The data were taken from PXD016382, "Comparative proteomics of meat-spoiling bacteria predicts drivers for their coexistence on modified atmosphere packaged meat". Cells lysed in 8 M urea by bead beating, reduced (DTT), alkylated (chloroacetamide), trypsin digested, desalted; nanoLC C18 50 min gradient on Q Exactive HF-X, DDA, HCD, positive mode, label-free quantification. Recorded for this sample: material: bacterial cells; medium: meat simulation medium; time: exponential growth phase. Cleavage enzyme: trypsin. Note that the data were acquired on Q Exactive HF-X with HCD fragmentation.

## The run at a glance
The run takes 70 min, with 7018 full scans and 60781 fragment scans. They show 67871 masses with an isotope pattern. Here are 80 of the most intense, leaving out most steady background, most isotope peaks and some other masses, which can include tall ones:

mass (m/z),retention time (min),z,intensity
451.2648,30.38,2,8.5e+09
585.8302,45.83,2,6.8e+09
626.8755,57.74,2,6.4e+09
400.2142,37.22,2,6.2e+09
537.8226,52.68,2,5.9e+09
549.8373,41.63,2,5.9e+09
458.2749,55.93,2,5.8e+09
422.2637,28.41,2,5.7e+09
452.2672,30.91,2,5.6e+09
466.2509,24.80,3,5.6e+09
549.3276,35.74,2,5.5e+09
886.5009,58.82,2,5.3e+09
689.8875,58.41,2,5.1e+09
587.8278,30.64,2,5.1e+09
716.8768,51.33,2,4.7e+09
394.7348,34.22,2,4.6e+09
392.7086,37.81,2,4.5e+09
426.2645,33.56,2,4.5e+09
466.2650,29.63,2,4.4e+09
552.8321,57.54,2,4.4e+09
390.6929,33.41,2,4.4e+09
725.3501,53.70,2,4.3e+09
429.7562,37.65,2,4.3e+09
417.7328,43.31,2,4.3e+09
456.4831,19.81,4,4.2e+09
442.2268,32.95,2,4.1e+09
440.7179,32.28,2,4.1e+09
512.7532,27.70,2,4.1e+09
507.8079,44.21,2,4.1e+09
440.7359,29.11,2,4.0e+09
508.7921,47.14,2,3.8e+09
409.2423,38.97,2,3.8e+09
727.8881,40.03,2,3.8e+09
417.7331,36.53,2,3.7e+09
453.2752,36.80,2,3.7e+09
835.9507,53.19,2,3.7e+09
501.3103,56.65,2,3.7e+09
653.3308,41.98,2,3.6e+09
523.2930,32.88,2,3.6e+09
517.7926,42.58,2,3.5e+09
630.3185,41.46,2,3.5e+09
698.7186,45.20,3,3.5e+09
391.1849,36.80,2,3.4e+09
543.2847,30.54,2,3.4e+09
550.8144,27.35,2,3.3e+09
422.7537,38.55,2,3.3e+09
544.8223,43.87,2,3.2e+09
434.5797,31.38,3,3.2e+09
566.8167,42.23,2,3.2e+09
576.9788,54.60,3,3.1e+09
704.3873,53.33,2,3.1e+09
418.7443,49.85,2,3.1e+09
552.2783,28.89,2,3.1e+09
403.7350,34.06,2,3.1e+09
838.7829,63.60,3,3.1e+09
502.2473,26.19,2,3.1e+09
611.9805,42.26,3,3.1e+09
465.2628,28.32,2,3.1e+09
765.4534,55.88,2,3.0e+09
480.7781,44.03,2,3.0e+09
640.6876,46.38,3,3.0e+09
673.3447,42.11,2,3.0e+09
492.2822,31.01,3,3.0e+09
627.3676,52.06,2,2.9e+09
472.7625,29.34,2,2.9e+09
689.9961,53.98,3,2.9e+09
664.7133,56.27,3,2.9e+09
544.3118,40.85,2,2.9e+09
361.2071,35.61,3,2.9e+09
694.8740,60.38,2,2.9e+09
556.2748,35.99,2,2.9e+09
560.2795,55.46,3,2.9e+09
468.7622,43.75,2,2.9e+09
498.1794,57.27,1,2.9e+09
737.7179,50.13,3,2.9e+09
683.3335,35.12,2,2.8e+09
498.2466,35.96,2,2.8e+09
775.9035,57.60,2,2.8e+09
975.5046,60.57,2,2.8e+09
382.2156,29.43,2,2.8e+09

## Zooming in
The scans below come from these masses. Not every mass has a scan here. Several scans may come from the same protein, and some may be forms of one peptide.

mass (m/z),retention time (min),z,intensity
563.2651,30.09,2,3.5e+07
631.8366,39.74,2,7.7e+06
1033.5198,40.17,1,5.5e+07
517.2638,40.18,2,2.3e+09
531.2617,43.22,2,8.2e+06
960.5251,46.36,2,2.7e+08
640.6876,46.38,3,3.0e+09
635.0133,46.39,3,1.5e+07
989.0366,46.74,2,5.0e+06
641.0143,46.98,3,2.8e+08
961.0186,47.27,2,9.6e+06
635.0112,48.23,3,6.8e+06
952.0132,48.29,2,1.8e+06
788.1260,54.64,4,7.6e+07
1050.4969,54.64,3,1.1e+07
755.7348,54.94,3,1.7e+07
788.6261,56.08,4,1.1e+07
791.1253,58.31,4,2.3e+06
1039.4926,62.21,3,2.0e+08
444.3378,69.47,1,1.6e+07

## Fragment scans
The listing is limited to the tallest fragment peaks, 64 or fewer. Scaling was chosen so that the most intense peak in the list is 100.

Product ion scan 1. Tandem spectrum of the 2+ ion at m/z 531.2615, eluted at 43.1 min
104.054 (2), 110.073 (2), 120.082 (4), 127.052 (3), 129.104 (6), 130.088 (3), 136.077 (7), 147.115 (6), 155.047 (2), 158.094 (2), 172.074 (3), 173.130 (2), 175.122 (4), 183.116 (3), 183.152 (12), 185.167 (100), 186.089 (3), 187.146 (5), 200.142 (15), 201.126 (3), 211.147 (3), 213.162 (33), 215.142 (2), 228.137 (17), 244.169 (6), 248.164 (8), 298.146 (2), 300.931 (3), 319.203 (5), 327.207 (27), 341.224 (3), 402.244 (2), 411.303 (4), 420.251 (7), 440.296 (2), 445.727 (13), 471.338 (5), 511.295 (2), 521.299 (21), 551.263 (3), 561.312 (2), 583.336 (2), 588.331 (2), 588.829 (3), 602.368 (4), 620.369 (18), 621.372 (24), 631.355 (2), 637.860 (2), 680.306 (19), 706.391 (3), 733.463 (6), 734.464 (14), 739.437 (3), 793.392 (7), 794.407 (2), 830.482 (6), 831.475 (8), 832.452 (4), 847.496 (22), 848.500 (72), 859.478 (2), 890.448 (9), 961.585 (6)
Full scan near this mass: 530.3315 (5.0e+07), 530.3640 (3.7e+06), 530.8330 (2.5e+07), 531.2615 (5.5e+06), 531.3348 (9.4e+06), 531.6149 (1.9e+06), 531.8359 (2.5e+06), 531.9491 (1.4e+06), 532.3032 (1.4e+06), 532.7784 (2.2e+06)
Best candidate: GNPIENS[Formyl]FR (tentative)
Marked peaks:
104.054 2 none
110.073 2 none
120.082 4 imm(F)
127.052 3 none
129.104 6 none
130.088 3 none
136.077 7 none
147.115 6 none
155.047 2 b2-NH3
158.094 2 y1-NH3
172.074 3 b2
173.130 2 none
175.122 4 y1
183.116 3 none
183.152 12 none
185.167 100 none
186.089 3 none
187.146 5 none
200.142 15 none
201.126 3 none
211.147 3 none
213.162 33 none
215.142 2 none
228.137 17 none
244.169 6 none
248.164 8 none
298.146 2 none
300.931 3 none
319.203 5 none
327.207 27 none
341.224 3 none
402.244 2 none
411.303 4 none
420.251 7 none
440.296 2 none
445.727 13 y7^2+
471.338 5 none
511.295 2 none
521.299 21 none
551.263 3 y4
561.312 2 none
583.336 2 none
588.331 2 none
588.829 3 none
602.368 4 none
620.369 18 none
621.372 24 none
631.355 2 none
637.860 2 none
680.306 19 y5
706.391 3 none
733.463 6 none
734.464 14 none
739.437 3 none
793.392 7 y6
794.407 2 none
830.482 6 none
831.475 8 none
832.452 4 none
847.496 22 none
848.500 72 none
859.478 2 none
890.448 9 y7
961.585 6 none

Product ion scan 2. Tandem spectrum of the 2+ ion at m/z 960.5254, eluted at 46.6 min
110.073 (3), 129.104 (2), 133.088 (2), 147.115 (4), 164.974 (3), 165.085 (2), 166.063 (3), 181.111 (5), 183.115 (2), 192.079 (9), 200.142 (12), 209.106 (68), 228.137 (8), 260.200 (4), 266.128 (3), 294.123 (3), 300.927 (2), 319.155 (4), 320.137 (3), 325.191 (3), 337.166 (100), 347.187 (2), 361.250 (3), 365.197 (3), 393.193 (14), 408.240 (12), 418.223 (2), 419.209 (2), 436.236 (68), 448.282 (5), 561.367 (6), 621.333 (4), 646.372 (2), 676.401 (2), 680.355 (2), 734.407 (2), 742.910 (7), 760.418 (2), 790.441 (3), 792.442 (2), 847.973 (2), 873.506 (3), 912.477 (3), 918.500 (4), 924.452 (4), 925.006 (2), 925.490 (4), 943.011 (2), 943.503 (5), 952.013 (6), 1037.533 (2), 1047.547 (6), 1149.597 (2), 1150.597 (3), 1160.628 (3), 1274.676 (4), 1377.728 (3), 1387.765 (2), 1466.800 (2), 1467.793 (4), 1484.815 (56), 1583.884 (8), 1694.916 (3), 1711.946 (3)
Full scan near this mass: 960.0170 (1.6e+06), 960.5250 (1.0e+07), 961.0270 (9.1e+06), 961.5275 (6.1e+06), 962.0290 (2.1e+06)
Best candidate: AHQVPLNLEQNDLSTLK (confident)
Marked peaks:
110.073 3 imm(H)
129.104 2 y1-H2O
133.088 2 none
147.115 4 y1
164.974 3 none
165.085 2 none
166.063 3 none
181.111 5 a2
183.115 2 none
192.079 9 none
200.142 12 int(QV-CO)
209.106 68 b2
228.137 8 int(QV)
260.200 4 y2
266.128 3 int(HQ)
294.123 3 none
300.927 2 none
319.155 4 b3-H2O
320.137 3 b3-NH3
325.191 3 int(QVP)
337.166 100 b3
347.187 2 none
361.250 3 y3
365.197 3 int(HQV)
393.193 14 none
408.240 12 a4
418.223 2 b4-H2O
419.209 2 b4-NH3
436.236 68 b4
448.282 5 y4
561.367 6 y5
621.333 4 none
646.372 2 b6
676.401 2 y6
680.355 2 none
734.407 2 none
742.910 7 y13^2+
760.418 2 b7
790.441 3 y7
792.442 2 y14^2+
847.973 2 none
873.506 3 b8
912.477 3 none
918.500 4 y8
924.452 4 none
925.006 2 y16^2+
925.490 4 none
943.011 2 none
943.503 5 none
952.013 6 parent-NH3^2+
1037.533 2 none
1047.547 6 y9
1149.597 2 none
1150.597 3 none
1160.628 3 y10
1274.676 4 y11
1377.728 3 none
1387.765 2 y12
1466.800 2 y13-H2O
1467.793 4 y13-NH3
1484.815 56 y13
1583.884 8 y14
1694.916 3 y15-NH3
1711.946 3 y15

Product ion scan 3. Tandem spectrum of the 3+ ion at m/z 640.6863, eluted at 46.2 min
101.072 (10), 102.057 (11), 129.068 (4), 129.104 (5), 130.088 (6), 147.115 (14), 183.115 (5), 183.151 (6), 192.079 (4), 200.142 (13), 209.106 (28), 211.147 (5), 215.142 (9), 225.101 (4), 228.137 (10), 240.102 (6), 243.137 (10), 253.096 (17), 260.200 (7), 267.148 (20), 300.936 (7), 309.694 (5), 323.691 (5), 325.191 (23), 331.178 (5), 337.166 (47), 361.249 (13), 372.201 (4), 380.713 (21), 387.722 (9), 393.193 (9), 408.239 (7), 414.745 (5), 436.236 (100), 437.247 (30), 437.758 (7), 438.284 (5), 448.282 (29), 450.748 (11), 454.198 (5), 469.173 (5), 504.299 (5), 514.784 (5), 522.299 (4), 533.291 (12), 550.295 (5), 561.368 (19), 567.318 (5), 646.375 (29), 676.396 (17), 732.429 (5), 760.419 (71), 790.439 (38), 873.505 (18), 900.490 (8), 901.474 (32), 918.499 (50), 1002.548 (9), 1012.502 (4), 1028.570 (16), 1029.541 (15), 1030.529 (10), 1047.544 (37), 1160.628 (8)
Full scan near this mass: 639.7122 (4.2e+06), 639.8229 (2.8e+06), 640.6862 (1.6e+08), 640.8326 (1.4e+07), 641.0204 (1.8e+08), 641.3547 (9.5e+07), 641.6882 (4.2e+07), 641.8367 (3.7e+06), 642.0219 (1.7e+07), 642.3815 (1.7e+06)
Same neutral mass as scan 2, in a different charge state and at about the same time. The peaks in common include scan 2's y3, y4, y5, y6, y7, y8, y9 and y10.
Best candidate: AHQVPLNLEQNDLSTLK (confident)
Marked peaks:
101.072 10 imm(Q)
102.057 11 imm(E)
129.068 4 none
129.104 5 y1-H2O
130.088 6 y1-NH3
147.115 14 y1
183.115 5 none
183.151 6 int(PL-CO)
192.079 4 none
200.142 13 int(QV-CO)
209.106 28 b2
211.147 5 int(PL)
215.142 9 int(TL)
225.101 4 none
228.137 10 int(QV)
240.102 6 none
243.137 10 int(LE)
253.096 17 none
260.200 7 y2
267.148 20 b5^2+
300.936 7 none
309.694 5 none
323.691 5 b6^2+
325.191 23 int(QVP)
331.178 5 none
337.166 47 b3
361.249 13 y3
372.201 4 b7-NH3^2+
380.713 21 b7^2+
387.722 9 none
393.193 9 none
408.239 7 a4
414.745 5 none
436.236 100 b4
437.247 30 none
437.758 7 none
438.284 5 none
448.282 29 y4
450.748 11 y8-H2O^2+
454.198 5 none
469.173 5 none
504.299 5 none
514.784 5 none
522.299 4 none
533.291 12 b5
550.295 5 none
561.368 19 y5
567.318 5 int(PLNLE)
646.375 29 b6
676.396 17 y6
732.429 5 none
760.419 71 b7
790.439 38 y7
873.505 18 b8
900.490 8 y8-H2O
901.474 32 y8-NH3
918.499 50 y8
1002.548 9 b9
1012.502 4 none
1028.570 16 none
1029.541 15 y9-H2O
1030.529 10 none
1047.544 37 y9
1160.628 8 y10

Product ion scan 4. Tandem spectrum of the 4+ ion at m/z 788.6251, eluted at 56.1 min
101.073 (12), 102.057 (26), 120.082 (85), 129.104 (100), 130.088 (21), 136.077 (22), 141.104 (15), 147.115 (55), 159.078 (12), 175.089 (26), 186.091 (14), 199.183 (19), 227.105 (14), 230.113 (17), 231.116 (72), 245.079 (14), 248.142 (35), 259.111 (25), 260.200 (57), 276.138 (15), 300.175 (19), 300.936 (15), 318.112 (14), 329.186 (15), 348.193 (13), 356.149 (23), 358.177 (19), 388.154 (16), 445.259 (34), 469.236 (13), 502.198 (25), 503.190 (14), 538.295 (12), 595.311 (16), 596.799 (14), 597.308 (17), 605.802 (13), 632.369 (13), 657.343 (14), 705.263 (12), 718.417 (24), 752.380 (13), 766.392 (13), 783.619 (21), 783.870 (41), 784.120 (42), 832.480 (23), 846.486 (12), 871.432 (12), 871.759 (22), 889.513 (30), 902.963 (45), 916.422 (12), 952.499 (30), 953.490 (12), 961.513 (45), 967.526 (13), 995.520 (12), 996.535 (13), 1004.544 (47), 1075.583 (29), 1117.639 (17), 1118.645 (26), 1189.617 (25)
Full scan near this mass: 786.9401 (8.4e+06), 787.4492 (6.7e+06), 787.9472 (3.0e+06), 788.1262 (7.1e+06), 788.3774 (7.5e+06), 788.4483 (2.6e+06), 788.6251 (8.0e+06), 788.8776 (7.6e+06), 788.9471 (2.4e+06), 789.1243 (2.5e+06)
Best candidate: QFEDW[Oxidation]MNSYKPEELFNADGSLKDELK via the M+2 peak (leaning); or QFEDWM[Oxidation]NSYKPEELFNADGSLKDELK via the M+2 peak (doubtful); or QFEDWM[Oxidation]N[Deamidated]SYKPEELFNADGSLKDELK via the M+1 peak (doubtful)
Marked peaks (best match):
101.073 12 a1
102.057 26 imm(E)
120.082 85 imm(F)
129.104 100 y1-H2O
130.088 21 y1-NH3
136.077 22 imm(Y)
141.104 15 none
147.115 55 y1
159.078 12 none
175.089 26 none
186.091 14 int(NA)
199.183 19 none
227.105 14 int(PE)
230.113 17 none
231.116 72 none
245.079 14 int(ED)
248.142 35 a2
259.111 25 b2-NH3
260.200 57 y2
276.138 15 b2
300.175 19 none
300.936 15 none
318.112 14 int(DW[Oxidation])
329.186 15 none
348.193 13 none
356.149 23 int(PEE)
358.177 19 none
388.154 16 b3-NH3
445.259 34 y8^2+
469.236 13 int(PEEL)
502.198 25 b4-H2O
503.190 14 b4-NH3
538.295 12 y10^2+
595.311 16 y11^2+
596.799 14 none
597.308 17 none
605.802 13 none
632.369 13 y5
657.343 14 none
705.263 12 b5-NH3
718.417 24 none
752.380 13 none
766.392 13 y20^3+
783.619 21 parent-H2O^4+
783.870 41 parent-NH3^4+
784.120 42 parent-NH3^4+ isotope
832.480 23 y7
846.486 12 none
871.432 12 none
871.759 22 none
889.513 30 y8
902.963 45 y16^2+
916.422 12 none
952.499 30 none
953.490 12 none
961.513 45 none
967.526 13 none
995.520 12 none
996.535 13 none
1004.544 47 y9
1075.583 29 y10
1117.639 17 none
1118.645 26 none
1189.617 25 y11

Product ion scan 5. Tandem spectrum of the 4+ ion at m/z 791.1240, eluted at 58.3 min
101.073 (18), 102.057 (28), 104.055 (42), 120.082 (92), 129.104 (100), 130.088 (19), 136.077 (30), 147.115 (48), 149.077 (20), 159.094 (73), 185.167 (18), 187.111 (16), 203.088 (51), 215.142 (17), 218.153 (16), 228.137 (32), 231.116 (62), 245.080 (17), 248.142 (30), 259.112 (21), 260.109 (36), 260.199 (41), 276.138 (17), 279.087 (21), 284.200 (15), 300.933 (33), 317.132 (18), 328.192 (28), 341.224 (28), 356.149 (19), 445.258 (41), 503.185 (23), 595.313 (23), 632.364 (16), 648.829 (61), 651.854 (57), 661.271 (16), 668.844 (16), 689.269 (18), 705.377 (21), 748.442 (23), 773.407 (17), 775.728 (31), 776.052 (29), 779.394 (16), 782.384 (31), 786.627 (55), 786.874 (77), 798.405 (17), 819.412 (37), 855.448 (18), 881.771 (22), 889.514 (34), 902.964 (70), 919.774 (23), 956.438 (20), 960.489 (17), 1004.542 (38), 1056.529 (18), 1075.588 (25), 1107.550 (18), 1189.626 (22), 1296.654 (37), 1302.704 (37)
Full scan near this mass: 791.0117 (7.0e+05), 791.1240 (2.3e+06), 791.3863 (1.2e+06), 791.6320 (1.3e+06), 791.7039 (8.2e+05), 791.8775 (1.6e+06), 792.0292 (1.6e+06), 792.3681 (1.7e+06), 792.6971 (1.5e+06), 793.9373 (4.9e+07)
Best candidate: QFEDWMNS[Formyl]YKPEELFNADGSLKDELK (doubtful)
Marked peaks:
101.073 18 a1
102.057 28 imm(E)
104.055 42 imm(M)
120.082 92 imm(F)
129.104 100 y1-H2O
130.088 19 y1-NH3
136.077 30 imm(Y)
147.115 48 y1
149.077 20 none
159.094 73 imm(W)
185.167 18 none
187.111 16 none
203.088 51 none
215.142 17 none
218.153 16 none
228.137 32 none
231.116 62 none
245.080 17 int(ED)
248.142 30 a2
259.112 21 b2-NH3
260.109 36 none
260.199 41 y2
276.138 17 b2
279.087 21 none
284.200 15 none
300.933 33 none
317.132 18 none
328.192 28 none
341.224 28 none
356.149 19 int(PEE)
445.258 41 y8^2+
503.185 23 b4-NH3
595.313 23 y11^2+
632.364 16 y5
648.829 61 none
651.854 57 none
661.271 16 none
668.844 16 y12^2+
689.269 18 b5-NH3
705.377 21 none
748.442 23 none
773.407 17 none
775.728 31 y20^3+
776.052 29 none
779.394 16 none
782.384 31 none
786.627 55 parent-H2O^4+
786.874 77 parent-NH3^4+
798.405 17 none
819.412 37 y21^3+
855.448 18 none
881.771 22 none
889.514 34 y8
902.964 70 y16^2+
919.774 23 y23^3+
956.438 20 none
960.489 17 none
1004.542 38 y9
1056.529 18 none
1075.588 25 y10
1107.550 18 none
1189.626 22 y11
1296.654 37 none
1302.704 37 none

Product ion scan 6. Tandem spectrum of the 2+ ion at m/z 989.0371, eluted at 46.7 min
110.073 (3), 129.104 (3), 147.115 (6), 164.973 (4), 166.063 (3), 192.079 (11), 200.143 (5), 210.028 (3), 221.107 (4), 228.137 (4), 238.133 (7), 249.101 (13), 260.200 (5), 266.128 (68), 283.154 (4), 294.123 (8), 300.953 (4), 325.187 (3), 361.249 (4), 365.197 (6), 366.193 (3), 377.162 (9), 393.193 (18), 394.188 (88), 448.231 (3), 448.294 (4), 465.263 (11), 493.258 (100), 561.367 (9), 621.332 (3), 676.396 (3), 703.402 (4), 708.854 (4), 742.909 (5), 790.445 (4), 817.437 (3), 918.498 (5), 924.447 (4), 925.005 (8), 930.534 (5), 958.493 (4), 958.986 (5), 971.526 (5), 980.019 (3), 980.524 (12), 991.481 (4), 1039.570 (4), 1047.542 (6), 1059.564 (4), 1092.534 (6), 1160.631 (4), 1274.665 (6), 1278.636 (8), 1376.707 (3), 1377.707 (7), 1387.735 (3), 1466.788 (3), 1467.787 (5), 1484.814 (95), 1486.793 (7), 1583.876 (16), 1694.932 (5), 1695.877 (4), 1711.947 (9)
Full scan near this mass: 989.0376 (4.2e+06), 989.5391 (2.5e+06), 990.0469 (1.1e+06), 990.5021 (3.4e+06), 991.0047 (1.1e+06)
Relative to scan 3, this peptide measures about 57.02 Da heavier. Recurring here: that scan's y2, y3, y5, y6, y7, y8, y9 and y10. Moved by the same mass: that scan's b2 to 266.128, b3 to 394.188, b4 to 493.258, b6 to 703.402, b7 to 817.437.
Best candidate: [Carbamidomethyl]-AHQVPLNLEQNDLSTLK (fairly confident)
Marked peaks:
110.073 3 imm(H)
129.104 3 y1-H2O
147.115 6 y1
164.973 4 none
166.063 3 none
192.079 11 none
200.143 5 int(QV-CO)
210.028 3 none
221.107 4 none
228.137 4 int(QV)
238.133 7 a2
249.101 13 none
260.200 5 y2
266.128 68 b2
283.154 4 none
294.123 8 none
300.953 4 none
325.187 3 none
361.249 4 y3
365.197 6 int(HQV)
366.193 3 a3
377.162 9 b3-NH3
393.193 18 none
394.188 88 b3
448.231 3 none
448.294 4 none
465.263 11 a4
493.258 100 b4
561.367 9 y5
621.332 3 none
676.396 3 y6
703.402 4 b6
708.854 4 b12^2+
742.909 5 y13^2+
790.445 4 y7
817.437 3 b7
918.498 5 y8
924.447 4 none
925.005 8 y16^2+
930.534 5 b8
958.493 4 none
958.986 5 none
971.526 5 none
980.019 3 parent-H2O^2+
980.524 12 parent-NH3^2+
991.481 4 none
1039.570 4 none
1047.542 6 y9
1059.564 4 b9
1092.534 6 none
1160.631 4 y10
1274.665 6 y11
1278.636 8 none
1376.707 3 none
1377.707 7 none
1387.735 3 none
1466.788 3 y13-H2O
1467.787 5 y13-NH3
1484.814 95 y13
1486.793 7 none
1583.876 16 y14
1694.932 5 y15-NH3
1695.877 4 none
1711.947 9 y15

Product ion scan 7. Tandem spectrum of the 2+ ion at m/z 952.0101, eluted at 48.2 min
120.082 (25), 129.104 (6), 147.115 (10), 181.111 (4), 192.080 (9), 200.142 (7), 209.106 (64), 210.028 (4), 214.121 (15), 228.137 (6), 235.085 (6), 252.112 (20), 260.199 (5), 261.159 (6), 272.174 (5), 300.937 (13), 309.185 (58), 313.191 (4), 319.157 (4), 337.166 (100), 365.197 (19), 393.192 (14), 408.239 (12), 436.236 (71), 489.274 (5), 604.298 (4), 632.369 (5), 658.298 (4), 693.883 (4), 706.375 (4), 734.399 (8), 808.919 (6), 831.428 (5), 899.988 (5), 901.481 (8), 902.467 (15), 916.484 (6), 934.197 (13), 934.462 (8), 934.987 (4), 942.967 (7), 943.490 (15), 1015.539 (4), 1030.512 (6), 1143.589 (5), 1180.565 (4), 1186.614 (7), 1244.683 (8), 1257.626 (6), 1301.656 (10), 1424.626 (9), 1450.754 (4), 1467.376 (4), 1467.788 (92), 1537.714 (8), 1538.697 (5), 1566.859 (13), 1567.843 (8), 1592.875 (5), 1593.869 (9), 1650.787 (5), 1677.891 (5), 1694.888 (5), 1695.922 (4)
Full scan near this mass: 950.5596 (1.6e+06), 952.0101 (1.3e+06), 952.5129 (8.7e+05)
Best candidate: AHQVPLNLEQN[Ammonia-loss]DLSTLK (tentative); or AHQVPLNLEQ[Ammonia-loss]NDLSTLK (doubtful)
Too few site-determining ions to place the modification firmly.
Marked peaks (best match):
120.082 25 none
129.104 6 y1-H2O
147.115 10 y1
181.111 4 a2
192.080 9 none
200.142 7 int(QV-CO)
209.106 64 b2
210.028 4 none
214.121 15 none
228.137 6 int(QV)
235.085 6 none
252.112 20 none
260.199 5 y2
261.159 6 none
272.174 5 none
300.937 13 none
309.185 58 none
313.191 4 none
319.157 4 b3-H2O
337.166 100 b3
365.197 19 int(HQV)
393.192 14 none
408.239 12 a4
436.236 71 b4
489.274 5 none
604.298 4 none
632.369 5 none
658.298 4 none
693.883 4 none
706.375 4 none
734.399 8 y13^2+
808.919 6 none
831.428 5 none
899.988 5 none
901.481 8 y8
902.467 15 none
916.484 6 y16^2+
934.197 13 none
934.462 8 none
934.987 4 none
942.967 7 none
943.490 15 parent-NH3^2+
1015.539 4 none
1030.512 6 y9
1143.589 5 y10
1180.565 4 none
1186.614 7 none
1244.683 8 none
1257.626 6 y11
1301.656 10 none
1424.626 9 none
1450.754 4 y13-NH3
1467.376 4 none
1467.788 92 y13
1537.714 8 none
1538.697 5 none
1566.859 13 y14
1567.843 8 none
1592.875 5 none
1593.869 9 none
1650.787 5 none
1677.891 5 y15-NH3
1694.888 5 y15
1695.922 4 none

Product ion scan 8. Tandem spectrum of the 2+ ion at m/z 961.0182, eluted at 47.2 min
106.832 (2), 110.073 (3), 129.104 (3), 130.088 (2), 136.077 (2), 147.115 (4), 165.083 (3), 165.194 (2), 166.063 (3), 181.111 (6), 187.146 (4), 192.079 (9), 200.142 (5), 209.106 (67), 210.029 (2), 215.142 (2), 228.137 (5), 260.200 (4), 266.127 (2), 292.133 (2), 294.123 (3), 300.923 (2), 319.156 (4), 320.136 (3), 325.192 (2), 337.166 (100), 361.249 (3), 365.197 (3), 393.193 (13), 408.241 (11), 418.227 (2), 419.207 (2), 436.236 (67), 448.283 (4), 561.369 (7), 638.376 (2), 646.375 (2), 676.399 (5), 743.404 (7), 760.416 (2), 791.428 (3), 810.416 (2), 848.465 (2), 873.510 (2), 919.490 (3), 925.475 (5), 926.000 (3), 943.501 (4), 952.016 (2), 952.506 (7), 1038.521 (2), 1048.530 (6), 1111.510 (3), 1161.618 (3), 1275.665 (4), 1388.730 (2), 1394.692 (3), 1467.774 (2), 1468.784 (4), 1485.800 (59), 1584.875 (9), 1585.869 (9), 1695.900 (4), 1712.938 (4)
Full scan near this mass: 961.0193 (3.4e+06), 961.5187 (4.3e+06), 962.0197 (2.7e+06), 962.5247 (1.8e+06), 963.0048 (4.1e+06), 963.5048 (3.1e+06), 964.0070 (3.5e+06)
Against scan 3, the neutral mass is about 0.98 Da heavier. Shared peaks include that scan's b7, b8, y1, y2, y3, y4, y5 and y6. Shifted by that mass: that scan's y7 to 791.428, y8 to 919.490, y9 to 1048.530, y10 to 1161.618.
Best candidate: AHQVPLNLEQN[Deamidated]DLSTLK (confident)
Marked peaks:
106.832 2 none
110.073 3 imm(H)
129.104 3 y1-H2O
130.088 2 y1-NH3
136.077 2 none
147.115 4 y1
165.083 3 none
165.194 2 none
166.063 3 none
181.111 6 a2
187.146 4 int(TL-CO)
192.079 9 none
200.142 5 int(QV-CO)
209.106 67 b2
210.029 2 none
215.142 2 int(TL)
228.137 5 int(QV)
260.200 4 y2
266.127 2 int(HQ)
292.133 2 none
294.123 3 none
300.923 2 none
319.156 4 b3-H2O
320.136 3 b3-NH3
325.192 2 int(QVP)
337.166 100 b3
361.249 3 y3
365.197 3 int(HQV)
393.193 13 none
408.241 11 a4
418.227 2 b4-H2O
419.207 2 b4-NH3
436.236 67 b4
448.283 4 y4
561.369 7 y5
638.376 2 none
646.375 2 b6
676.399 5 y6
743.404 7 y13^2+
760.416 2 b7
791.428 3 y7
810.416 2 none
848.465 2 y15-NH3^2+
873.510 2 b8
919.490 3 y8
925.475 5 none
926.000 3 none
943.501 4 none
952.016 2 parent-H2O^2+
952.506 7 parent-NH3^2+
1038.521 2 none
1048.530 6 y9
1111.510 3 none
1161.618 3 y10
1275.665 4 y11
1388.730 2 y12
1394.692 3 none
1467.774 2 y13-H2O
1468.784 4 y13-NH3
1485.800 59 y13
1584.875 9 y14
1585.869 9 y14 isotope
1695.900 4 y15-NH3
1712.938 4 y15

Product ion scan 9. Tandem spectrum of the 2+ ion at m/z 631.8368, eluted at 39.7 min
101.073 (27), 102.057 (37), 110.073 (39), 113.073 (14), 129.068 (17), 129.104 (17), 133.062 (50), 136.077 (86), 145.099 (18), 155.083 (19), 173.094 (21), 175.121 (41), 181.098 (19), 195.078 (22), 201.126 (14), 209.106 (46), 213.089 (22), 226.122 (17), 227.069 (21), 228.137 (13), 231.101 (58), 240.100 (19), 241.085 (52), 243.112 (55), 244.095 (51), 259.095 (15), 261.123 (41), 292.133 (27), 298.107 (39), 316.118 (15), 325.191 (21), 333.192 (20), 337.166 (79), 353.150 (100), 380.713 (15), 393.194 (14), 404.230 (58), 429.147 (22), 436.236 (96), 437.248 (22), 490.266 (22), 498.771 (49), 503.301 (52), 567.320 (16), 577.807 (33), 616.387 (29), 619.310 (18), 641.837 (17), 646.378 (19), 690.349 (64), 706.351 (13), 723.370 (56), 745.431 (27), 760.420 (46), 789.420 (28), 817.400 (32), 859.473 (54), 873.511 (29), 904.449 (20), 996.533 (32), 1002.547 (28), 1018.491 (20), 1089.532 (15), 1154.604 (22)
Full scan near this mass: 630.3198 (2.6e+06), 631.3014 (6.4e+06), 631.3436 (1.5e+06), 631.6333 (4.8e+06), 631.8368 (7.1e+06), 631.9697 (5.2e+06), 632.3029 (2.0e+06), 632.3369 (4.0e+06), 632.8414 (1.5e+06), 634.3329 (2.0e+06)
Relative to scan 2, this peptide measures about 657.38 Da lighter. Recurring here: that scan's b2, b3, b4, b6, b7 and b8. Moved by the same mass: that scan's y7 to 133.062 (y1 here), y8 to 261.123 (y2 here).
Best candidate: AHQVPLNLEQN (confident)
Marked peaks:
101.073 27 imm(Q)
102.057 37 imm(E)
110.073 39 imm(H)
113.073 14 none
129.068 17 none
129.104 17 none
133.062 50 y1
136.077 86 none
145.099 18 none
155.083 19 none
173.094 21 none
175.121 41 none
181.098 19 none
195.078 22 none
201.126 14 none
209.106 46 b2
213.089 22 none
226.122 17 none
227.069 21 none
228.137 13 none
231.101 58 none
240.100 19 none
241.085 52 none
243.112 55 y2-H2O
244.095 51 y2-NH3
259.095 15 none
261.123 41 y2
292.133 27 none
298.107 39 none
316.118 15 none
325.191 21 int(QVP)
333.192 20 none
337.166 79 b3
353.150 100 none
380.713 15 b7^2+
393.194 14 none
404.230 58 none
429.147 22 none
436.236 96 b4
437.248 22 none
490.266 22 none
498.771 49 none
503.301 52 none
567.320 16 int(PLNLE)
577.807 33 none
616.387 29 none
619.310 18 none
641.837 17 none
646.378 19 b6
690.349 64 none
706.351 13 none
723.370 56 none
745.431 27 none
760.420 46 b7
789.420 28 none
817.400 32 none
859.473 54 none
873.511 29 b8
904.449 20 none
996.533 32 none
1002.547 28 b9
1018.491 20 none
1089.532 15 none
1154.604 22 none

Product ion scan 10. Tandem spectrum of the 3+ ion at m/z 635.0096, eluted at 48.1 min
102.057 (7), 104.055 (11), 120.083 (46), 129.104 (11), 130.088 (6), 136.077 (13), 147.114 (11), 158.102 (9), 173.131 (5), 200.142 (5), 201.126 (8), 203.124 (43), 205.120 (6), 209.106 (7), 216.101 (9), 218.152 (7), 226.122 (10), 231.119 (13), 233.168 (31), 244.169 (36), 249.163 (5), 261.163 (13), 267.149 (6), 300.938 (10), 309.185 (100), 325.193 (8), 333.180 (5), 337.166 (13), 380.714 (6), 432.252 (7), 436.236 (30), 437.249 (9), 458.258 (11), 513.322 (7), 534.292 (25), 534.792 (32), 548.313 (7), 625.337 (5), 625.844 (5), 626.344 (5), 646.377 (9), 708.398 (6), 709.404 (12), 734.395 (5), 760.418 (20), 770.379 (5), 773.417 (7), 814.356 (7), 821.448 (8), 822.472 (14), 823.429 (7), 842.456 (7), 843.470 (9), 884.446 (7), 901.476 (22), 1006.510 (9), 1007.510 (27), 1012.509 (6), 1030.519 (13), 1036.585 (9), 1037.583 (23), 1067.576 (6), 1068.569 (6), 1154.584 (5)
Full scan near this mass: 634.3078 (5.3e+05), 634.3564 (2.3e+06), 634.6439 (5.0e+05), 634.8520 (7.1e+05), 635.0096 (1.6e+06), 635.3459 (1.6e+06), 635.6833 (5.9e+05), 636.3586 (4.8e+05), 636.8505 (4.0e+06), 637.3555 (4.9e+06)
Relative to scan 2, this peptide measures about 17.03 Da lighter. Recurring here: that scan's b2, b3, b4, b6, b7 and y1. Shifted by that mass, divided by the ion's charge: that scan's y7 to 773.417, y8 to 901.476, y9 to 1030.519, y13^2+ to 734.395.
Best candidate: AHQVPLNLEQN[Ammonia-loss]DLSTLK (tentative); or AHQVPLNLEQ[Ammonia-loss]NDLSTLK (doubtful)
Too few site-determining ions to place the modification firmly.
Marked peaks (best match):
102.057 7 imm(E)
104.055 11 none
120.083 46 none
129.104 11 y1-H2O
130.088 6 y1-NH3
136.077 13 none
147.114 11 y1
158.102 9 none
173.131 5 none
200.142 5 none
201.126 8 none
203.124 43 none
205.120 6 none
209.106 7 b2
216.101 9 none
218.152 7 none
226.122 10 none
231.119 13 none
233.168 31 none
244.169 36 none
249.163 5 none
261.163 13 none
267.149 6 b5^2+
300.938 10 none
309.185 100 none
325.193 8 int(QVP)
333.180 5 none
337.166 13 b3
380.714 6 b7^2+
432.252 7 none
436.236 30 b4
437.249 9 none
458.258 11 none
513.322 7 none
534.292 25 none
534.792 32 none
548.313 7 none
625.337 5 none
625.844 5 none
626.344 5 none
646.377 9 b6
708.398 6 none
709.404 12 none
734.395 5 y13^2+
760.418 20 b7
770.379 5 none
773.417 7 y7
814.356 7 none
821.448 8 none
822.472 14 none
823.429 7 none
842.456 7 none
843.470 9 none
884.446 7 y8-NH3
901.476 22 y8
1006.510 9 none
1007.510 27 none
1012.509 6 y9-H2O
1030.519 13 y9
1036.585 9 none
1037.583 23 none
1067.576 6 none
1068.569 6 none
1154.584 5 none

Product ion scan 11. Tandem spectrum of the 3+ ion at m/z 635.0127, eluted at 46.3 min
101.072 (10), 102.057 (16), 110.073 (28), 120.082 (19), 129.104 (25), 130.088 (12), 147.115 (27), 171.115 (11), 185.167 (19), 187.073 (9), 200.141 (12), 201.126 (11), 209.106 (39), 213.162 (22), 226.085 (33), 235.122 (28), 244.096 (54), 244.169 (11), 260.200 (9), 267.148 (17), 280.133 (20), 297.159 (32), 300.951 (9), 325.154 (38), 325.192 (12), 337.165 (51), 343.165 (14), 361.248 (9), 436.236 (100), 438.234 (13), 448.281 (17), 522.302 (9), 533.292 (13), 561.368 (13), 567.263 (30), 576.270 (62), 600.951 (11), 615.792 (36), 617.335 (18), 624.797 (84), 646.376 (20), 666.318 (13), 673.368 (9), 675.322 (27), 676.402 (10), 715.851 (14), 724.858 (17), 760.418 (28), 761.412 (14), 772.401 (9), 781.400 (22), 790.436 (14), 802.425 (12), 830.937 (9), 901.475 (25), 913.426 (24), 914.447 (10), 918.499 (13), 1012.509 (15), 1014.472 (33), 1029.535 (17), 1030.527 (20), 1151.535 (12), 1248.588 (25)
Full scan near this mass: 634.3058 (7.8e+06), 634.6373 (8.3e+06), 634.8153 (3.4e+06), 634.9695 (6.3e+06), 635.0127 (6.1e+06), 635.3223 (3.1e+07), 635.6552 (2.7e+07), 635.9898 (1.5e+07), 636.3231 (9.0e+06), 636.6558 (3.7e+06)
Best candidate: AHQVPLNLEQ[Ammonia-loss]NDLSTLK (tentative); or AHQVPLN[Ammonia-loss]LEQNDLSTLK (doubtful)
Too few site-determining ions to place the modification firmly.
Marked peaks (best match):
101.072 10 imm(Q)
102.057 16 imm(E)
110.073 28 imm(H)
120.082 19 none
129.104 25 y1-H2O
130.088 12 y1-NH3
147.115 27 y1
171.115 11 none
185.167 19 none
187.073 9 none
200.141 12 none
201.126 11 none
209.106 39 b2
213.162 22 none
226.085 33 none
235.122 28 none
244.096 54 none
244.169 11 none
260.200 9 y2
267.148 17 b5^2+
280.133 20 none
297.159 32 none
300.951 9 none
325.154 38 none
325.192 12 int(QVP)
337.165 51 b3
343.165 14 int(NDL)
361.248 9 y3
436.236 100 b4
438.234 13 none
448.281 17 y4
522.302 9 none
533.292 13 b5
561.368 13 y5
567.263 30 none
576.270 62 none
600.951 11 none
615.792 36 none
617.335 18 none
624.797 84 none
646.376 20 b6
666.318 13 none
673.368 9 none
675.322 27 none
676.402 10 y6
715.851 14 none
724.858 17 none
760.418 28 b7
761.412 14 none
772.401 9 none
781.400 22 none
790.436 14 y7
802.425 12 none
830.937 9 none
901.475 25 y8
913.426 24 none
914.447 10 none
918.499 13 none
1012.509 15 y9-H2O
1014.472 33 none
1029.535 17 none
1030.527 20 y9
1151.535 12 none
1248.588 25 none

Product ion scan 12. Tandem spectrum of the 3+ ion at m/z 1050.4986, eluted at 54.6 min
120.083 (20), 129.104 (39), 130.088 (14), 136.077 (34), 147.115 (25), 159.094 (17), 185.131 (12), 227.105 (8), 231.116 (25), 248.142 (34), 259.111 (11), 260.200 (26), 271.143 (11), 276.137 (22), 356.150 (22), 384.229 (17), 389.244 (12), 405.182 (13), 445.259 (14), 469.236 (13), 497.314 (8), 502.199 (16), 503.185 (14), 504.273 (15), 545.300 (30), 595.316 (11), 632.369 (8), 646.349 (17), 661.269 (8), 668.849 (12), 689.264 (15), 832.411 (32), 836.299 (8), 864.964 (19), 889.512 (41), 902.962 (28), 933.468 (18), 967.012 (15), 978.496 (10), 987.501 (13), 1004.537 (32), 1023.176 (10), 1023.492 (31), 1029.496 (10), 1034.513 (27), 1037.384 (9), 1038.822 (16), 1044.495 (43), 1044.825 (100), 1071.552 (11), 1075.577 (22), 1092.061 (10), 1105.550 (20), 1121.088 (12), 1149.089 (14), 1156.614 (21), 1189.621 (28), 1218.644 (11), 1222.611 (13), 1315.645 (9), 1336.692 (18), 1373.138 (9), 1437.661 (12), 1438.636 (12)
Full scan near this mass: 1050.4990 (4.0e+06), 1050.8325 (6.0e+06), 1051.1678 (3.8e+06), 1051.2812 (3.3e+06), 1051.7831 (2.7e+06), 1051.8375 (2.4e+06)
Best candidate: QFEDWM[Oxidation]NSYKPEELFNADGSLKDELK (confident)
Marked peaks:
120.083 20 imm(F)
129.104 39 y1-H2O
130.088 14 y1-NH3
136.077 34 imm(Y)
147.115 25 y1
159.094 17 imm(W)
185.131 12 none
227.105 8 int(PE)
231.116 25 none
248.142 34 a2
259.111 11 b2-NH3
260.200 26 y2
271.143 11 none
276.137 22 b2
356.150 22 int(PEE)
384.229 17 none
389.244 12 y3
405.182 13 b3
445.259 14 y8^2+
469.236 13 int(PEEL)
497.314 8 none
502.199 16 b4-H2O
503.185 14 b4-NH3
504.273 15 y4
545.300 30 none
595.316 11 y11^2+
632.369 8 y5
646.349 17 none
661.269 8 none
668.849 12 y12^2+
689.264 15 b5-NH3
832.411 32 none
836.299 8 b6-NH3
864.964 19 none
889.512 41 y8
902.962 28 y16^2+
933.468 18 none
967.012 15 y17^2+
978.496 10 none
987.501 13 none
1004.537 32 y9
1023.176 10 none
1023.492 31 none
1029.496 10 none
1034.513 27 none
1037.384 9 b8-NH3
1038.822 16 none
1044.495 43 parent-H2O^3+
1044.825 100 parent-NH3^3+
1071.552 11 none
1075.577 22 y10
1092.061 10 y19^2+
1105.550 20 none
1121.088 12 none
1149.089 14 y20^2+
1156.614 21 none
1189.621 28 y11
1218.644 11 none
1222.611 13 y21^2+
1315.645 9 y22^2+
1336.692 18 y12
1373.138 9 none
1437.661 12 none
1438.636 12 none

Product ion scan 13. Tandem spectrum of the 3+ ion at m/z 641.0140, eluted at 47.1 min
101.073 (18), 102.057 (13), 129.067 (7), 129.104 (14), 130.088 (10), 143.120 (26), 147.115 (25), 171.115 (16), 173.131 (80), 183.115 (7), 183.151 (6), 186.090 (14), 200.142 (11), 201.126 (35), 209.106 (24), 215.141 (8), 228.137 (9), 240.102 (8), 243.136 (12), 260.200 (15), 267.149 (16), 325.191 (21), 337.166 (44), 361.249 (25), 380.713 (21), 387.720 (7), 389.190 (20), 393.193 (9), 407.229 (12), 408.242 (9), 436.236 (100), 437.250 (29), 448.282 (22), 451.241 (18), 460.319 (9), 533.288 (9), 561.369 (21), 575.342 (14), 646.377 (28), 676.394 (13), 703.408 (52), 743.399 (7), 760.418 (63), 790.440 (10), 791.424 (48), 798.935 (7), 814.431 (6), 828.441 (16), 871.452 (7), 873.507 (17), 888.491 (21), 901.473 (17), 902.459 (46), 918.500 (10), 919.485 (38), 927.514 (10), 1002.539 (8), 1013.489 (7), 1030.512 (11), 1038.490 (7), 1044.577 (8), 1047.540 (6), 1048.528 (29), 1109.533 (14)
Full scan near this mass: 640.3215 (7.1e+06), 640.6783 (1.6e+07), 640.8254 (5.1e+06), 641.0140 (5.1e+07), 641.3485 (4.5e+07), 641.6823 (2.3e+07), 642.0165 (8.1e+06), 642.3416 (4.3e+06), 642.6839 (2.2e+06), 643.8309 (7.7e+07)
The same neutral mass as scan 8, in a different charge state and at about the same time. The peaks in common include scan 8's y3, y4, y5, y6, y7, y8, y9 and y13^2+.
Best candidate: AHQVPLNLEQN[Deamidated]DLSTLK (confident)
Marked peaks:
101.073 18 imm(Q)
102.057 13 imm(E)
129.067 7 none
129.104 14 y1-H2O
130.088 10 y1-NH3
143.120 26 none
147.115 25 y1
171.115 16 none
173.131 80 int(LS-CO)
183.115 7 int(LS-H2O)
183.151 6 none
186.090 14 none
200.142 11 int(QV-CO)
201.126 35 int(LS)
209.106 24 b2
215.141 8 int(TL)
228.137 9 int(QV)
240.102 8 none
243.136 12 int(LE)
260.200 15 y2
267.149 16 b5^2+
325.191 21 int(QVP)
337.166 44 b3
361.249 25 y3
380.713 21 b7^2+
387.720 7 none
389.190 20 none
393.193 9 none
407.229 12 none
408.242 9 a4
436.236 100 b4
437.250 29 none
448.282 22 y4
451.241 18 y8-H2O^2+
460.319 9 none
533.288 9 b5
561.369 21 y5
575.342 14 none
646.377 28 b6
676.394 13 y6
703.408 52 none
743.399 7 y13^2+
760.418 63 b7
790.440 10 none
791.424 48 y7
798.935 7 none
814.431 6 none
828.441 16 none
871.452 7 none
873.507 17 b8
888.491 21 none
901.473 17 y8-H2O
902.459 46 y8-NH3
918.500 10 none
919.485 38 y8
927.514 10 none
1002.539 8 none
1013.489 7 none
1030.512 11 y9-H2O
1038.490 7 none
1044.577 8 none
1047.540 6 none
1048.528 29 y9
1109.533 14 none

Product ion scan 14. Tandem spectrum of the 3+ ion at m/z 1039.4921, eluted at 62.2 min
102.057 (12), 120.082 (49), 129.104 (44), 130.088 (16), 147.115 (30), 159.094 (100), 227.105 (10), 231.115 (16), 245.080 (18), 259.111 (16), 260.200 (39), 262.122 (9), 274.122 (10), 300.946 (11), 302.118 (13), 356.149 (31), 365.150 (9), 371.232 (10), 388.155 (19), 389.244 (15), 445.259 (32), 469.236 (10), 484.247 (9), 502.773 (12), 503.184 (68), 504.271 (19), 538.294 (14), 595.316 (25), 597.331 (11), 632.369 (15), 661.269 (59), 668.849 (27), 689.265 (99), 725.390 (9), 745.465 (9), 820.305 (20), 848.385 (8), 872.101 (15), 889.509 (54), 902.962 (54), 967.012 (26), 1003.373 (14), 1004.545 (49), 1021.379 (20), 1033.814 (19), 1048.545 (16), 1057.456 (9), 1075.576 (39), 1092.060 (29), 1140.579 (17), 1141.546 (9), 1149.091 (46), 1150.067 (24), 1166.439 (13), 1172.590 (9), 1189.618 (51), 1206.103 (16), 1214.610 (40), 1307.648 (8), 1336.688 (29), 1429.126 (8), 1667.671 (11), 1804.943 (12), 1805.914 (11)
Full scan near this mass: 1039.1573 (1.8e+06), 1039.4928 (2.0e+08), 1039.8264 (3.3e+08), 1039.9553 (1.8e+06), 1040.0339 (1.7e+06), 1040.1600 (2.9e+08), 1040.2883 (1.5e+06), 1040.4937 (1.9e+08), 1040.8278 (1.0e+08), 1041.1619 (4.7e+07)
Against scan 12, the neutral mass is about 33.02 Da lighter. Shared peaks include that scan's y11, y11^2+, y12, y12^2+, y16^2+, y17^2+, y19^2+ and y20^2+.
Best candidate: [Gln->pyro-Glu]-QFEDWMNSYKPEELFNADGSLKDELK (confident)
Marked peaks:
102.057 12 imm(E)
120.082 49 imm(F)
129.104 44 y1-H2O
130.088 16 y1-NH3
147.115 30 y1
159.094 100 imm(W)
227.105 10 int(PE)
231.115 16 a2
245.080 18 int(ED)
259.111 16 b2
260.200 39 y2
262.122 9 int(FN)
274.122 10 int(DW-CO)
300.946 11 none
302.118 13 int(DW)
356.149 31 int(PEE)
365.150 9 int(NSY)
371.232 10 y3-H2O
388.155 19 b3
389.244 15 y3
445.259 32 y8^2+
469.236 10 int(PEEL)
484.247 9 int(KPEE)
502.773 12 y9^2+
503.184 68 b4
504.271 19 y4
538.294 14 y10^2+
595.316 25 y11^2+
597.331 11 none
632.369 15 y5
661.269 59 a5
668.849 27 y12^2+
689.265 99 b5
725.390 9 y13^2+
745.465 9 none
820.305 20 b6
848.385 8 none
872.101 15 none
889.509 54 y8
902.962 54 y16^2+
967.012 26 y17^2+
1003.373 14 b8-H2O
1004.545 49 y9
1021.379 20 b8
1033.814 19 parent-NH3^3+
1048.545 16 y18^2+
1057.456 9 none
1075.576 39 y10
1092.060 29 y19^2+
1140.579 17 y20-NH3^2+
1141.546 9 none
1149.091 46 y20^2+
1150.067 24 none
1166.439 13 b9-H2O
1172.590 9 y11-NH3
1189.618 51 y11
1206.103 16 none
1214.610 40 y21^2+
1307.648 8 y22^2+
1336.688 29 y12
1429.126 8 b24^2+
1667.671 11 none
1804.943 12 none
1805.914 11 none

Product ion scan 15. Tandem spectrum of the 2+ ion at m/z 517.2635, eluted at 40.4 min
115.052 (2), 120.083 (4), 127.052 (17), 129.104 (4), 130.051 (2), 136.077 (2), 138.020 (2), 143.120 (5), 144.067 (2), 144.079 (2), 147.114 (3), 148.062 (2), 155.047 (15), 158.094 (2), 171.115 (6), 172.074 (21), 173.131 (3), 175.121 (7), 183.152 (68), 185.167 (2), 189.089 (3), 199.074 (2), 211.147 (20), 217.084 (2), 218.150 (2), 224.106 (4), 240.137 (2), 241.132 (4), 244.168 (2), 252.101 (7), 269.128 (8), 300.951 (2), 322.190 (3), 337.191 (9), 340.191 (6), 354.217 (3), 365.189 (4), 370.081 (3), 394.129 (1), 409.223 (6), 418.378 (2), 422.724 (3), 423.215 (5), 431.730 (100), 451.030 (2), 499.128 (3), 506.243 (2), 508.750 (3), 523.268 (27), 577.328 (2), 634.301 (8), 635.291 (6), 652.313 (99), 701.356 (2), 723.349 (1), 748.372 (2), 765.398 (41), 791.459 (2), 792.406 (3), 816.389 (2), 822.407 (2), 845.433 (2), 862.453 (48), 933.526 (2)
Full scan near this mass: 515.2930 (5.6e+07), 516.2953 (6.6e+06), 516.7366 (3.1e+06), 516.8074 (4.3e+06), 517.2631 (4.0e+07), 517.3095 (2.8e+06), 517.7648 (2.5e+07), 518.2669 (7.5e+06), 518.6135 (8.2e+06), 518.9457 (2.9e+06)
Best candidate: GNPIENSFR (confident)
Marked peaks:
115.052 2 none
120.083 4 imm(F)
127.052 17 none
129.104 4 none
130.051 2 none
136.077 2 none
138.020 2 none
143.120 5 none
144.067 2 none
144.079 2 a2
147.114 3 none
148.062 2 none
155.047 15 b2-NH3
158.094 2 y1-NH3
171.115 6 none
172.074 21 b2
173.131 3 none
175.121 7 y1
183.152 68 int(PI-CO)
185.167 2 none
189.089 3 none
199.074 2 none
211.147 20 int(PI)
217.084 2 none
218.150 2 none
224.106 4 none
240.137 2 none
241.132 4 a3
244.168 2 none
252.101 7 b3-NH3
269.128 8 b3
300.951 2 none
322.190 3 y2
337.191 9 none
340.191 6 int(PIE)
354.217 3 none
365.189 4 b4-NH3
370.081 3 none
394.129 1 none
409.223 6 y3
418.378 2 none
422.724 3 y7-H2O^2+
423.215 5 y7-NH3^2+
431.730 100 y7^2+
451.030 2 none
499.128 3 none
506.243 2 y4-NH3
508.750 3 parent-NH3^2+
523.268 27 y4
577.328 2 none
634.301 8 y5-H2O
635.291 6 y5-NH3
652.313 99 y5
701.356 2 none
723.349 1 none
748.372 2 y6-NH3
765.398 41 y6
791.459 2 none
792.406 3 none
816.389 2 none
822.407 2 none
845.433 2 y7-NH3
862.453 48 y7
933.526 2 none

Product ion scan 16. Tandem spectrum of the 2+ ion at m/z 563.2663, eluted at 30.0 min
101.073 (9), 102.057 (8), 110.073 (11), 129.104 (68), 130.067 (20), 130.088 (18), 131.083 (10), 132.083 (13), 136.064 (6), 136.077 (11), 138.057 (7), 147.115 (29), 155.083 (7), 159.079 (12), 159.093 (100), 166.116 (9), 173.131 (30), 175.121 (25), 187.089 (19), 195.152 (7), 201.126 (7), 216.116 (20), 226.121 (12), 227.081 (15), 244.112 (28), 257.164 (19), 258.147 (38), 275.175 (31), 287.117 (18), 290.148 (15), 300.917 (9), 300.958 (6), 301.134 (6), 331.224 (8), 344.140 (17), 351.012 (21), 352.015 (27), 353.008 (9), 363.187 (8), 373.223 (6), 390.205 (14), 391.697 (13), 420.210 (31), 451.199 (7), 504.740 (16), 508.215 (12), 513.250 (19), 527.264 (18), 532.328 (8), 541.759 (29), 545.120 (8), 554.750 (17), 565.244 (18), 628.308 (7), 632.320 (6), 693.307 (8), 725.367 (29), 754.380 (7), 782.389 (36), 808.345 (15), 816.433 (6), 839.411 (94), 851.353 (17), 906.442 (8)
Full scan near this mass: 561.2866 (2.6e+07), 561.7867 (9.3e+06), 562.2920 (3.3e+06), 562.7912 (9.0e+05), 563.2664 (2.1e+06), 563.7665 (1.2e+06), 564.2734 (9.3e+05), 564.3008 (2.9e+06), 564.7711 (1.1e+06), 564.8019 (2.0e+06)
Best candidate: [Carbamyl]-GWGGPTHDQK (fairly confident)
Marked peaks:
101.073 9 imm(Q)
102.057 8 none
110.073 11 imm(H)
129.104 68 y1-H2O
130.067 20 none
130.088 18 y1-NH3
131.083 10 none
132.083 13 none
136.064 6 none
136.077 11 none
138.057 7 none
147.115 29 y1
155.083 7 int(GP)
159.079 12 none
159.093 100 imm(W)
166.116 9 none
173.131 30 none
175.121 25 none
187.089 19 none
195.152 7 none
201.126 7 none
216.116 20 int(WG-CO)
226.121 12 none
227.081 15 none
244.112 28 int(WG)
257.164 19 y2-H2O
258.147 38 y2-NH3
275.175 31 y2
287.117 18 b2
290.148 15 none
300.917 9 none
300.958 6 none
301.134 6 int(WGG)
331.224 8 none
344.140 17 b3
351.012 21 none
352.015 27 none
353.008 9 none
363.187 8 y6^2+
373.223 6 none
390.205 14 y3
391.697 13 y7^2+
420.210 31 y8^2+
451.199 7 int(PTHD)
504.740 16 y9-NH3^2+
508.215 12 none
513.250 19 y9^2+
527.264 18 y4
532.328 8 none
541.759 29 none
545.120 8 none
554.750 17 parent-NH3^2+
565.244 18 none
628.308 7 y5
632.320 6 none
693.307 8 none
725.367 29 y6
754.380 7 none
782.389 36 y7
808.345 15 none
816.433 6 none
839.411 94 y8
851.353 17 b8
906.442 8 none

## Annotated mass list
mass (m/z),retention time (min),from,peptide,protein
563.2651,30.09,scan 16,[Carbamyl]-GWGGPTHDQK,Phosphoketolase family protein (A0AB35G1H8)
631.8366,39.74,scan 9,AHQVPLNLEQN,Phosphoketolase family protein (A0AB35G1H8)
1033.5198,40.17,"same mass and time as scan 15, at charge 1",GNPIENSFR,Phosphoketolase family protein (A0AB35G1H8)
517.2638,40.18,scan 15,GNPIENSFR,Phosphoketolase family protein (A0AB35G1H8)
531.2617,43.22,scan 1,GNPIENS[Formyl]FR (only a guess),"Phosphoketolase family protein (A0AB35G1H8), if the peptide is right"
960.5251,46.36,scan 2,AHQVPLNLEQNDLSTLK,Phosphoketolase family protein (A0AB35G1H8)
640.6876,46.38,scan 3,AHQVPLNLEQNDLSTLK,Phosphoketolase family protein (A0AB35G1H8)
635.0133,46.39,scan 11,AHQVPLNLEQ[Ammonia-loss]NDLSTLK (only a guess),"Phosphoketolase family protein (A0AB35G1H8), if the peptide is right"
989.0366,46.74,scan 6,[Carbamidomethyl]-AHQVPLNLEQNDLSTLK,Phosphoketolase family protein (A0AB35G1H8)
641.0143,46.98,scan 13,AHQVPLNLEQN[Deamidated]DLSTLK,Phosphoketolase family protein (A0AB35G1H8)
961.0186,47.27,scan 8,AHQVPLNLEQN[Deamidated]DLSTLK,Phosphoketolase family protein (A0AB35G1H8)
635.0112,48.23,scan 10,AHQVPLNLEQN[Ammonia-loss]DLSTLK (uncertain),"Phosphoketolase family protein (A0AB35G1H8), if the peptide is right"
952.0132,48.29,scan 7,AHQVPLNLEQN[Ammonia-loss]DLSTLK (only a guess),"Phosphoketolase family protein (A0AB35G1H8), if the peptide is right"
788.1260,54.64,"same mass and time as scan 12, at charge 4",QFEDWM[Oxidation]NSYKPEELFNADGSLKDELK,Phosphoketolase family protein (A0AB35G1H8)
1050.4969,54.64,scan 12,QFEDWM[Oxidation]NSYKPEELFNADGSLKDELK,Phosphoketolase family protein (A0AB35G1H8)
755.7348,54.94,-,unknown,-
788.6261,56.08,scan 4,QFEDW[Oxidation]MNSYKPEELFNADGSLKDELK via the M+2 peak (modification uncertain),Phosphoketolase family protein (A0AB35G1H8)
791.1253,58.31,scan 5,QFEDWMNS[Formyl]YKPEELFNADGSLKDELK (only a guess),"Phosphoketolase family protein (A0AB35G1H8), if the peptide is right"
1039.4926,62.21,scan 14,[Gln->pyro-Glu]-QFEDWMNSYKPEELFNADGSLKDELK,Phosphoketolase family protein (A0AB35G1H8)
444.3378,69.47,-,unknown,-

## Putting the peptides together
- Scans 2, 3, 4, 6, 8, 9, 12, 13, 14, 15 and 16: 5 peptides of Phosphoketolase family protein (KII88_08430, A0AB35G1H8). These scans cover residues 295-356 of its 817 residues. Scans 1, 5, 7, 10 and 11 may belong here too.